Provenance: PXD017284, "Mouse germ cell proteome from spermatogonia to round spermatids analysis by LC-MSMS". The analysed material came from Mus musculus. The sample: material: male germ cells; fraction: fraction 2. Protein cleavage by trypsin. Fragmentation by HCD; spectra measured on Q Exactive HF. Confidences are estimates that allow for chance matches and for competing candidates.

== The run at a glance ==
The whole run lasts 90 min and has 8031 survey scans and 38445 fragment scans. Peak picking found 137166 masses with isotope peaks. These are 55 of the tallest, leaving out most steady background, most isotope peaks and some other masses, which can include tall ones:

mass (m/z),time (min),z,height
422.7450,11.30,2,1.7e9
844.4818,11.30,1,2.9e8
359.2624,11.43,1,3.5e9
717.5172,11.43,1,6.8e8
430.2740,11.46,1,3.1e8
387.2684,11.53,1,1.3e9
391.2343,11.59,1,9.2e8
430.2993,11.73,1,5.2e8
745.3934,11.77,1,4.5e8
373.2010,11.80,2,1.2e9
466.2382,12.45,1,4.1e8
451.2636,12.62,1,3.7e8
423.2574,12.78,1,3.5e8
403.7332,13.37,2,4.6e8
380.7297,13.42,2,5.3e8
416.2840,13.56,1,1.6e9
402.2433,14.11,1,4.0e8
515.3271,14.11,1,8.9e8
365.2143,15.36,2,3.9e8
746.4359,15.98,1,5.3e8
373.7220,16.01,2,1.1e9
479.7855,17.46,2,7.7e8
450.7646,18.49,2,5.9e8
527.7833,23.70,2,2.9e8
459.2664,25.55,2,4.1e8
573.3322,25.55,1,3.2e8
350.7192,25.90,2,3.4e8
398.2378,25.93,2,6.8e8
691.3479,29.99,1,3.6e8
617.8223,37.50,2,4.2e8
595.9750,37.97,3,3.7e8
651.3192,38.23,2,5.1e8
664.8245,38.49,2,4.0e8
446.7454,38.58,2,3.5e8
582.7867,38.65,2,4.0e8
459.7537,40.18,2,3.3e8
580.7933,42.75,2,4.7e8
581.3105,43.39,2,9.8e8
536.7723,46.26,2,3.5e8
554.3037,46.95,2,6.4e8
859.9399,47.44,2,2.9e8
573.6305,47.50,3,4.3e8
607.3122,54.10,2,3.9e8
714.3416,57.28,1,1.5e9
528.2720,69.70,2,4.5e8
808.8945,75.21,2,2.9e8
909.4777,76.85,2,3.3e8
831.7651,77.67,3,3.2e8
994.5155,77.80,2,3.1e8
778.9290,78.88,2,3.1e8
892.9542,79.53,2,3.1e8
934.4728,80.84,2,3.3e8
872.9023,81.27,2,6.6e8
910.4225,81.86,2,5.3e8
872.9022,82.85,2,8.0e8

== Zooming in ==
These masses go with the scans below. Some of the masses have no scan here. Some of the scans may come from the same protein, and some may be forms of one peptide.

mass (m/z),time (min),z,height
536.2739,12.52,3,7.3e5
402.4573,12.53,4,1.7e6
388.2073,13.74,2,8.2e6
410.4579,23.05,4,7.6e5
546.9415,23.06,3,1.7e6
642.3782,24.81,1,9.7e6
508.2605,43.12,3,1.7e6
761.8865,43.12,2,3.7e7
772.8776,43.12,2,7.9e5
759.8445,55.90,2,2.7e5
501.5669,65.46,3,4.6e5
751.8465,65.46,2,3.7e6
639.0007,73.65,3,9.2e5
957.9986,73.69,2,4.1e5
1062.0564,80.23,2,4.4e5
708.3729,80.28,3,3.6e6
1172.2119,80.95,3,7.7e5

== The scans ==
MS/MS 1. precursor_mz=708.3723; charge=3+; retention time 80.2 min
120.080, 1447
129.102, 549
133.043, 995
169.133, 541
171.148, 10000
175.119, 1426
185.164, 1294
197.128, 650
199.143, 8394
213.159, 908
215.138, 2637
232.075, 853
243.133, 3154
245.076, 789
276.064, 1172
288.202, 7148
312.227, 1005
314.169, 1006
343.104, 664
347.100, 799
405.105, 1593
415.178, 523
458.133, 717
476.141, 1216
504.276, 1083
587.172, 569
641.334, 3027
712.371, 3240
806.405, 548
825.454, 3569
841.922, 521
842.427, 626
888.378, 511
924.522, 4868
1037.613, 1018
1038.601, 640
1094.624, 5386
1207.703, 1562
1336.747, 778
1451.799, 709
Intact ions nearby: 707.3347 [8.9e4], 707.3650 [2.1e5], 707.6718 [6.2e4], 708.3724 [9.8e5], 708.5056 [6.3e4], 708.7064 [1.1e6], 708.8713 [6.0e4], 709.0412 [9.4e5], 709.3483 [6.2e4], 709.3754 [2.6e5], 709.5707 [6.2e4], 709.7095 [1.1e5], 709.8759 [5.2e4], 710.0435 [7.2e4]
Top hit: VVIEAC(cam)DELGIVLAHTDLR, almost certain, 99%
Source protein: Bifunctional purine biosynthesis protein ATIC (Atic, Q9CWJ9)
Peaks accounted for:
| m/z | ion |
|---|---|
| 133.04 | imm(C(cam)) |
| 171.15 | a2 |
| 175.12 | y1 |
| 185.16 | internal-VI-CO |
| 199.14 | b2 |
| 213.16 | internal-VI |
| 215.14 | internal-IE-CO |
| 232.08 | internal-AC(cam) |
| 243.13 | internal-IE |
| 245.08 | internal-DE |
| 276.06 | internal-C(cam)D |
| 288.20 | y2 |
| 312.23 | b3 |
| 314.17 | internal-IEA |
| 347.10 | internal-AC(cam)D |
| 405.11 | internal-C(cam)DE |
| 415.18 | internal-DELG |
| 476.14 | internal-EAC(cam)D |
| 504.28 | y4 |
| 641.33 | y5 |
| 712.37 | y6 |
| 806.41 | y14++ |
| 825.45 | y7 |
| 841.92 | y15++ |
| 842.43 | y15++ 13C |
| 924.52 | y8 |
| 1037.61 | y9 |
| 1094.62 | y10 |
| 1207.70 | y11 |
| 1336.75 | y12 |

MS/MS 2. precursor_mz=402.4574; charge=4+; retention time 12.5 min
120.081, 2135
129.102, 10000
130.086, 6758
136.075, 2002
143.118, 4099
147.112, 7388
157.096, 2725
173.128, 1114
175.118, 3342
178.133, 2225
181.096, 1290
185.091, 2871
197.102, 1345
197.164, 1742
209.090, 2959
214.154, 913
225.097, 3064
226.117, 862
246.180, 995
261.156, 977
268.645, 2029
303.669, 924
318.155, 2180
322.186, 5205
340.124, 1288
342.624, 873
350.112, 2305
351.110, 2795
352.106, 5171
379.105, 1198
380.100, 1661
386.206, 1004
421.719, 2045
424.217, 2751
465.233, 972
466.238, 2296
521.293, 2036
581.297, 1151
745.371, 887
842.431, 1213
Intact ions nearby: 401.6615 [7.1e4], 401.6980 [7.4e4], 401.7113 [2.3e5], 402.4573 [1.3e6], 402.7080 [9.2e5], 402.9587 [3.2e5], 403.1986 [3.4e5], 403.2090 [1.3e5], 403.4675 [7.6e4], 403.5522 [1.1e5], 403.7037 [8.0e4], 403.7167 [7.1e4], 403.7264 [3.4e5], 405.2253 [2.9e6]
Top hit: KIDSHPSPSHSSTVK, almost certain, 99%
Source protein: THO complex subunit 2 (Thoc2, B1AZI6)
Peaks accounted for:
| m/z | ion |
|---|---|
| 129.10 | y1-H2O |
| 130.09 | y1-NH3 |
| 147.11 | y1 |
| 246.18 | y2 |
| 340.12 | internal-DSH |
| 421.72 | y8++ |
| 465.23 | y9++ |
| 466.24 | b9-H2O++ |
| 521.29 | y5 |
| 581.30 | b5 |
| 745.37 | y7 |
| 842.43 | y8 |

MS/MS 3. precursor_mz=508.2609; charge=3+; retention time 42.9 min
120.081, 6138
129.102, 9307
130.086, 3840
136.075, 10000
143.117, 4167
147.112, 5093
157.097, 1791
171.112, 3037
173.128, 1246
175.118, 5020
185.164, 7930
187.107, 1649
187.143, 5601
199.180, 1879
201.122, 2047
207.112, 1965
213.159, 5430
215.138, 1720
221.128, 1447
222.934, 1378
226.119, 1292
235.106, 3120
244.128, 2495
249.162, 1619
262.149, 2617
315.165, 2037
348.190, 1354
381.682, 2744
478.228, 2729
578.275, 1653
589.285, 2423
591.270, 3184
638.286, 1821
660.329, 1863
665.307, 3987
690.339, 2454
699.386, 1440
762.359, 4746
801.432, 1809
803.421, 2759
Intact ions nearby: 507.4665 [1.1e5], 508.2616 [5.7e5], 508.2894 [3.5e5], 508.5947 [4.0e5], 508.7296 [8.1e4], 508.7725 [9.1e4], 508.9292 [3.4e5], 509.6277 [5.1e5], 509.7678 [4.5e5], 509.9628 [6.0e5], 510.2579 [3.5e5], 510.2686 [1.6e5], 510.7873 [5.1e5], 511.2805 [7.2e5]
Top hit: SGVAYIVAPSGSTADK, highly likely, 90%
Source protein: Bifunctional purine biosynthesis protein ATIC (Atic, Q9CWJ9)
Peaks accounted for:
| m/z | ion |
|---|---|
| 129.10 | y1-H2O |
| 130.09 | y1-NH3 |
| 136.08 | imm(Y) |
| 147.11 | y1 |
| 226.12 | b3-H2O |
| 244.13 | b3 |
| 315.17 | b4 |
| 348.19 | internal-AYI |
| 381.68 | y8++ |
| 478.23 | b5 |
| 578.28 | y6 |
| 665.31 | y7 |
| 762.36 | y8 |

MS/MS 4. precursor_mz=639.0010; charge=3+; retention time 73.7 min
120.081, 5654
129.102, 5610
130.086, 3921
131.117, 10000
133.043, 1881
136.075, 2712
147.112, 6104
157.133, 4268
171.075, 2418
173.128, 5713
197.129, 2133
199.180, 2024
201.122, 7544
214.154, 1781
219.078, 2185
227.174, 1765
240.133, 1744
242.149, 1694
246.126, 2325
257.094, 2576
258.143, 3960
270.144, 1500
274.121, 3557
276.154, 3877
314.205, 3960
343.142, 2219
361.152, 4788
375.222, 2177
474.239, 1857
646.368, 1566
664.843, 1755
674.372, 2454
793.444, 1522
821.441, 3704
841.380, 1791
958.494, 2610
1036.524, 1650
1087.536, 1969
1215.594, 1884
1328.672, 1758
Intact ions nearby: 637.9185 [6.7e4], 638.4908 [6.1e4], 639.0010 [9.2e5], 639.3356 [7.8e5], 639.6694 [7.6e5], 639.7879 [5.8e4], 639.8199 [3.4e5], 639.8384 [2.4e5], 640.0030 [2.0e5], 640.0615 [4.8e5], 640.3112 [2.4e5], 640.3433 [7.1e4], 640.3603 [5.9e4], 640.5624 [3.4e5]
Top hit: LC(cam)SLLLQEHFGEIVEK, almost certain, 99%
Source protein: DNA-directed RNA polymerase III subunit RPC3 (Polr3c, Q9D483)
Peaks accounted for:
| m/z | ion |
|---|---|
| 120.08 | imm(F) |
| 129.10 | y1-H2O |
| 130.09 | y1-NH3 |
| 133.04 | imm(C(cam)) |
| 147.11 | y1 |
| 173.13 | internal-SL-CO |
| 199.18 | internal-LL-CO |
| 201.12 | internal-SL |
| 214.15 | internal-LQ-CO |
| 227.17 | internal-LL |
| 242.15 | internal-LQ |
| 246.13 | a2 |
| 258.14 | y2-H2O |
| 274.12 | b2 |
| 276.15 | y2 |
| 314.21 | internal-SLL |
| 343.14 | b3-H2O |
| 361.15 | b3 |
| 375.22 | y3 |
| 474.24 | b4 |
| 664.84 | y11++ |
| 674.37 | y6 |
| 821.44 | y7 |
| 958.49 | y8 |
| 1087.54 | y9 |
| 1215.59 | y10 |
| 1328.67 | y11 |

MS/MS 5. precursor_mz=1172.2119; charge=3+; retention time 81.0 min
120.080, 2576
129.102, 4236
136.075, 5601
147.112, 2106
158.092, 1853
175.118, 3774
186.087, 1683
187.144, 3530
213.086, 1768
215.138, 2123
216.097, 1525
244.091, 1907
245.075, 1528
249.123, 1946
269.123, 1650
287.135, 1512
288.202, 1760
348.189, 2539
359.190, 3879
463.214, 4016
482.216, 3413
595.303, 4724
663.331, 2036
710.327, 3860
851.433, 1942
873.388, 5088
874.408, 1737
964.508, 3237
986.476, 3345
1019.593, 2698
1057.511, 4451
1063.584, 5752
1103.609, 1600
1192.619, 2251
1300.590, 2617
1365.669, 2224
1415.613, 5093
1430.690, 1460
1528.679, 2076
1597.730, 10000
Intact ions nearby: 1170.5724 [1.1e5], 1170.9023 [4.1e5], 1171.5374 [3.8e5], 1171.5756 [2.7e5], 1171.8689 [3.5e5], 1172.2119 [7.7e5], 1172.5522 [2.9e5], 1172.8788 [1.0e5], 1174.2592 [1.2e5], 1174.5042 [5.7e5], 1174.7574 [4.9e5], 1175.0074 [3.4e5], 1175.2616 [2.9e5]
Top hit: FTYDQEGDSLQ(deam)MFHTLERPDQAFQIVELR, less likely, 20%; FTYDQ(deam)EGDSLQMFHTLERPDQAFQIVELR, less likely, 20%; FTYDQEGDSLQMFHTLERPDQAFQIVELR as its M+1 isotope, less likely, 15%; none of these, about even, 45%
The extra dalton could be deamidation or an isotope peak.
Source protein: SUN domain-containing protein 1 (Sun1, Q9D666), if the peptide is right
Peaks accounted for (top candidate):
| m/z | ion |
|---|---|
| 120.08 | imm(F) |
| 136.08 | imm(Y) |
| 158.09 | y1-NH3 |
| 175.12 | y1 |
| 249.12 | b2 |
| 288.20 | y2 |
| 1103.61 | y9 |
| 1430.69 | y24++ |

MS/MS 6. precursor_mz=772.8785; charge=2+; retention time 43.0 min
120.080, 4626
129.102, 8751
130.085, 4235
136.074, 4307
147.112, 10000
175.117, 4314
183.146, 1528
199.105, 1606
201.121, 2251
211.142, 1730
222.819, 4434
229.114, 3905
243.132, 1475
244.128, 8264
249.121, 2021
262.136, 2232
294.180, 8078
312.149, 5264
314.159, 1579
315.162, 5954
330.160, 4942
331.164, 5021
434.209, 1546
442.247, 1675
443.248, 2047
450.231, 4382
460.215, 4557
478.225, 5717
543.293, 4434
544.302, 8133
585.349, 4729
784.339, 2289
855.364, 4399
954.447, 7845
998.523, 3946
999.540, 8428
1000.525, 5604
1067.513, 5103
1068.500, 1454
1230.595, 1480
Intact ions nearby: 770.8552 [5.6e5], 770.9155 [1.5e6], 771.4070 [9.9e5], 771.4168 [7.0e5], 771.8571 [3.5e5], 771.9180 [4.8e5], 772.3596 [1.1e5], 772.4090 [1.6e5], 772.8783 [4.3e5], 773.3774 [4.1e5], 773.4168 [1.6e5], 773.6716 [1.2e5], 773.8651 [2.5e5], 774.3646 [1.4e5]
Top hit: SGVAYIVAPSGSTADK and a sodium ion in place of a proton (+21.982 Da), position not fixed by the fragments, about even, 40%; none of these, about even, 60%
Source protein: Bifunctional purine biosynthesis protein ATIC (Atic, Q9CWJ9), if the peptide is right
Peaks accounted for:
| m/z | ion |
|---|---|
| 129.10 | y1-H2O |
| 130.09 | y1-NH3 |
| 136.07 | imm(Y) |
| 147.11 | y1 |
| 244.13 | b3 |
| 315.16 | b4 |
| 450.23 | a5 |
| 460.22 | b5-H2O |
| 478.23 | b5 |
| 784.34 | y8 |
| 855.36 | y9 |
| 954.45 | y10 |
| 1067.51 | y11 |
| 1230.60 | y12 |

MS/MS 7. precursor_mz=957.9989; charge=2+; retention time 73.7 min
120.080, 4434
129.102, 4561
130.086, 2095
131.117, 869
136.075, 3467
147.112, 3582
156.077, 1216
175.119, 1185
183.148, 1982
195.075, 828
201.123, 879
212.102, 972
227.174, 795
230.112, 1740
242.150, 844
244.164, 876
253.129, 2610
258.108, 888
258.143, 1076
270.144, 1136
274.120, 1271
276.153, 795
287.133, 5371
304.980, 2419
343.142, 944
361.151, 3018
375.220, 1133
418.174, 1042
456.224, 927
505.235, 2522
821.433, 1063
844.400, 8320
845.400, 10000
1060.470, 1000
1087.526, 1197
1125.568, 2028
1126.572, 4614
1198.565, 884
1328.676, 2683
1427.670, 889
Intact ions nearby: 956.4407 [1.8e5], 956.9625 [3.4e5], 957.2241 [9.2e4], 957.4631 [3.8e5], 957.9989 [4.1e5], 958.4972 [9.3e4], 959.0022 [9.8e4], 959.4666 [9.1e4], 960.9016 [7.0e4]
Same neutral mass as scan 4, at another charge and at about the same time. Recurring here: that scan's b2, b3, y1, y2, y3, y7, y9 and y11.
Top hit: LC(cam)SLLLQEHFGEIVEK, almost certain, 99%
Source protein: DNA-directed RNA polymerase III subunit RPC3 (Polr3c, Q9D483)
Peaks accounted for:
| m/z | ion |
|---|---|
| 120.08 | imm(F) |
| 129.10 | y1-H2O |
| 130.09 | y1-NH3 |
| 147.11 | y1 |
| 258.14 | y2-H2O |
| 274.12 | b2 |
| 276.15 | y2 |
| 343.14 | b3-H2O |
| 361.15 | b3 |
| 375.22 | y3 |
| 456.22 | b4-H2O |
| 821.43 | y7 |
| 1087.53 | y9 |
| 1198.57 | y10-NH3 |
| 1328.68 | y11 |

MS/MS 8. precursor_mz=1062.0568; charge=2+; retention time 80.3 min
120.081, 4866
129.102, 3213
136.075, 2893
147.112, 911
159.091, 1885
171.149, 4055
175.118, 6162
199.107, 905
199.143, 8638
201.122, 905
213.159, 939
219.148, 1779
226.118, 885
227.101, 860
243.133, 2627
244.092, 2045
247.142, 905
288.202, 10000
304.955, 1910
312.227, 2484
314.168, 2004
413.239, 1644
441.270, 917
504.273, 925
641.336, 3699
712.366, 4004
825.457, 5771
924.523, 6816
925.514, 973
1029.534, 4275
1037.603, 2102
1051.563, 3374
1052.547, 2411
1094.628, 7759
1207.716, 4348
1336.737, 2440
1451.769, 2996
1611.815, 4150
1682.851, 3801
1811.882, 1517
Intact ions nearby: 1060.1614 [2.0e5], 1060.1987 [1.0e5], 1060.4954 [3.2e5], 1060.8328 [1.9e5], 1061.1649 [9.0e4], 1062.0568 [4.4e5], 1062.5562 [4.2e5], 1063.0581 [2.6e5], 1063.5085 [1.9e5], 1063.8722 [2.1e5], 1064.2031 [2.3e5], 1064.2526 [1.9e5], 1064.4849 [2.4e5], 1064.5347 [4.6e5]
Same neutral mass as scan 1, in a different charge state and at about the same time. The peaks in common include that scan's y5, y6, y7, y8, y9, y10, y11 and y12.
Top hit: VVIEAC(cam)DELGIVLAHTDLR, almost certain, 99%
Source protein: Bifunctional purine biosynthesis protein ATIC (Atic, Q9CWJ9)
Peaks accounted for:
| m/z | ion |
|---|---|
| 171.15 | a2 |
| 175.12 | y1 |
| 199.14 | b2 |
| 213.16 | internal-VI |
| 243.13 | internal-IE |
| 288.20 | y2 |
| 312.23 | b3 |
| 314.17 | internal-IEA |
| 413.24 | internal-VIEA |
| 441.27 | b4 |
| 504.27 | y4 |
| 641.34 | y5 |
| 712.37 | y6 |
| 825.46 | y7 |
| 924.52 | y8 |
| 1037.60 | y9 |
| 1094.63 | y10 |
| 1207.72 | y11 |
| 1336.74 | y12 |
| 1451.77 | y13 |
| 1611.82 | y14 |
| 1682.85 | y15 |
| 1811.88 | y16 |

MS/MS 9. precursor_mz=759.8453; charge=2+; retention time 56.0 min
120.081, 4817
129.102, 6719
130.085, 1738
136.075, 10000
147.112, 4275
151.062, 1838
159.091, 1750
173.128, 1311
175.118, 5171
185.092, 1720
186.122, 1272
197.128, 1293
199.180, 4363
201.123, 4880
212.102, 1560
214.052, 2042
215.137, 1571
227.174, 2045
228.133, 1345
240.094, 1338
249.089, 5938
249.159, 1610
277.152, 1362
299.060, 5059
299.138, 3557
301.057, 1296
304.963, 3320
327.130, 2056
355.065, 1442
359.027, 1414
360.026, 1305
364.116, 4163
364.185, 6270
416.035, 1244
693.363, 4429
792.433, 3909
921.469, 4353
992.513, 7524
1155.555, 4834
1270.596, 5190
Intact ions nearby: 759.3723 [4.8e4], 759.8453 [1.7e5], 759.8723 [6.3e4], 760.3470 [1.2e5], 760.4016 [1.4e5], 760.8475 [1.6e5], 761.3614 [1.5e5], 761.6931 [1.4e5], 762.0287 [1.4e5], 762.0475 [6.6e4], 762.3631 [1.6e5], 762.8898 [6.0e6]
Top hit: TM(ox)DYAEVSNAFVR, almost certain, 99%
Source protein: DNA-directed RNA polymerase III subunit RPC3 (Polr3c, Q9D483)
Peaks accounted for:
| m/z | ion |
|---|---|
| 120.08 | imm(F) |
| 136.08 | imm(Y) |
| 175.12 | y1 |
| 185.09 | b2-CH4SO |
| 249.09 | b2 |
| 364.12 | b3 |
| 693.36 | y6 |
| 792.43 | y7 |
| 921.47 | y8 |
| 992.51 | y9 |
| 1270.60 | y11 |

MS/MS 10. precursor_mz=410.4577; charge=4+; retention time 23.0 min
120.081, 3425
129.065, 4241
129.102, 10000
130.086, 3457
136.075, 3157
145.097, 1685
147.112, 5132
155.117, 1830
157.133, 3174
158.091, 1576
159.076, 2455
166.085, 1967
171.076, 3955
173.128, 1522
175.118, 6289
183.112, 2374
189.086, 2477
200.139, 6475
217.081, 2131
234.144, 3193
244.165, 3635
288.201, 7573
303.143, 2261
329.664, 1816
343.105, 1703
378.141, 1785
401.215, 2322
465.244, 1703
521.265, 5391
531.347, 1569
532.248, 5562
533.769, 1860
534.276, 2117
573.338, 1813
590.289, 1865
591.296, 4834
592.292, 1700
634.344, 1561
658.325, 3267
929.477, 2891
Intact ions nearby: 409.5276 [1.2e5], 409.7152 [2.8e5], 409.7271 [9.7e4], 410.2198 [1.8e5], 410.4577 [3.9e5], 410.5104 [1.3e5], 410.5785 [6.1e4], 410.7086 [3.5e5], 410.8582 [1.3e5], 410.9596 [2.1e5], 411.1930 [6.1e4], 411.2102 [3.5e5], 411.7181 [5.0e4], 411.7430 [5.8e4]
Top hit: TDALTAHSAIHGTTSR, highly likely, 90%
Source protein: SUN domain-containing protein 1 (Sun1, Q9D666)
Peaks accounted for:
| m/z | ion |
|---|---|
| 158.09 | y1-NH3 |
| 175.12 | y1 |
| 189.09 | a2 |
| 217.08 | b2 |
| 329.66 | y6++ |
| 465.24 | y9++ |
| 521.27 | y5 |
| 533.77 | y10++ |
| 658.33 | y6 |
| 929.48 | y9 |

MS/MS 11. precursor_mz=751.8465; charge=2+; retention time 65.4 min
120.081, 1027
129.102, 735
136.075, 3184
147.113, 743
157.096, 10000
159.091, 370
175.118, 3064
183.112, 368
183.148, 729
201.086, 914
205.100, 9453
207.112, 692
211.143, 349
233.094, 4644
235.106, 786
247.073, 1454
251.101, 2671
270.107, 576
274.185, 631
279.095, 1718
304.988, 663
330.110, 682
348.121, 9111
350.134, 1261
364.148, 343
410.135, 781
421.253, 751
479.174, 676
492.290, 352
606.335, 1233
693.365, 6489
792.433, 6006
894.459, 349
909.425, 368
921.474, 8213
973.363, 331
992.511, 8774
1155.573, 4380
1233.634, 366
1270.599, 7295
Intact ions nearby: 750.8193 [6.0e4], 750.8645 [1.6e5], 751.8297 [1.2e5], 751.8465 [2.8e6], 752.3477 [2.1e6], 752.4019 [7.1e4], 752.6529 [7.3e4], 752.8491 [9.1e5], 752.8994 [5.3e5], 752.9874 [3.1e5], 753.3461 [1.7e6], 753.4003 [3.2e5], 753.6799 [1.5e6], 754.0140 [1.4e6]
Relative to scan 9, the neutral mass is about 16.00 Da lighter. Recurring here: scan 9's y1, y6, y7, y8, y9 and y11. Moved by the same mass: scan 9's b2 to 233.09, b3 to 348.12.
Top hit: TMDYAEVSNAFVR, almost certain, 99%
Source protein: DNA-directed RNA polymerase III subunit RPC3 (Polr3c, Q9D483)
Peaks accounted for:
| m/z | ion |
|---|---|
| 120.08 | imm(F) |
| 136.08 | imm(Y) |
| 175.12 | y1 |
| 201.09 | internal-AE |
| 205.10 | a2 |
| 207.11 | internal-YA-CO |
| 233.09 | b2 |
| 235.11 | internal-YA |
| 247.07 | internal-MD |
| 251.10 | internal-DY-CO |
| 274.19 | y2 |
| 279.10 | internal-DY |
| 330.11 | b3-H2O |
| 348.12 | b3 |
| 350.13 | internal-DYA |
| 364.15 | internal-YAE |
| 410.14 | internal-MDY |
| 421.25 | y3 |
| 479.17 | internal-DYAE |
| 492.29 | y4 |
| 606.34 | y5 |
| 693.37 | y6 |
| 792.43 | y7 |
| 921.47 | y8 |
| 992.51 | y9 |
| 1155.57 | y10 |
| 1270.60 | y11 |

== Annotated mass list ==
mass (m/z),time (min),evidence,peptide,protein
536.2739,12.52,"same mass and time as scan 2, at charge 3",KIDSHPSPSHSSTVK,Thoc2
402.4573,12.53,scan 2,KIDSHPSPSHSSTVK,Thoc2
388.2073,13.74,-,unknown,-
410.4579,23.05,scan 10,TDALTAHSAIHGTTSR,Sun1
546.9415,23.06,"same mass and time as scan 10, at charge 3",TDALTAHSAIHGTTSR,Sun1
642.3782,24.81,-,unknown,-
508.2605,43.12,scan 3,SGVAYIVAPSGSTADK,Atic
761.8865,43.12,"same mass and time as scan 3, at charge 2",SGVAYIVAPSGSTADK,Atic
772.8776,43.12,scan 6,"SGVAYIVAPSGSTADK and a sodium ion in place of a proton (+21.982 Da), position not fixed by the fragments (only a guess)","Atic, if the peptide is right"
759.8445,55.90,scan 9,TM(ox)DYAEVSNAFVR,Polr3c
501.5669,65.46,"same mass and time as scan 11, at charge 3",TMDYAEVSNAFVR,Polr3c
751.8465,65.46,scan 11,TMDYAEVSNAFVR,Polr3c
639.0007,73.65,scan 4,LC(cam)SLLLQEHFGEIVEK,Polr3c
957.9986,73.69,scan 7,LC(cam)SLLLQEHFGEIVEK,Polr3c
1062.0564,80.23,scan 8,VVIEAC(cam)DELGIVLAHTDLR,Atic
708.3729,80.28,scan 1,VVIEAC(cam)DELGIVLAHTDLR,Atic
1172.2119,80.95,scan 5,FTYDQEGDSLQ(deam)MFHTLERPDQAFQIVELR (only a guess),"Sun1, if the peptide is right"

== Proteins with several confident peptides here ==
- Scans 1, 3 and 8: 2 peptides of Bifunctional purine biosynthesis protein ATIC (Atic, Q9CWJ9). These scans cover residues 554-588 of its 592 residues. Scan 6 may belong here too.
- Scans 4, 7, 9 and 11: 2 peptides of DNA-directed RNA polymerase III subunit RPC3 (Polr3c, Q9D483). These scans cover residues 8-23 and 138-150 of its 533 residues.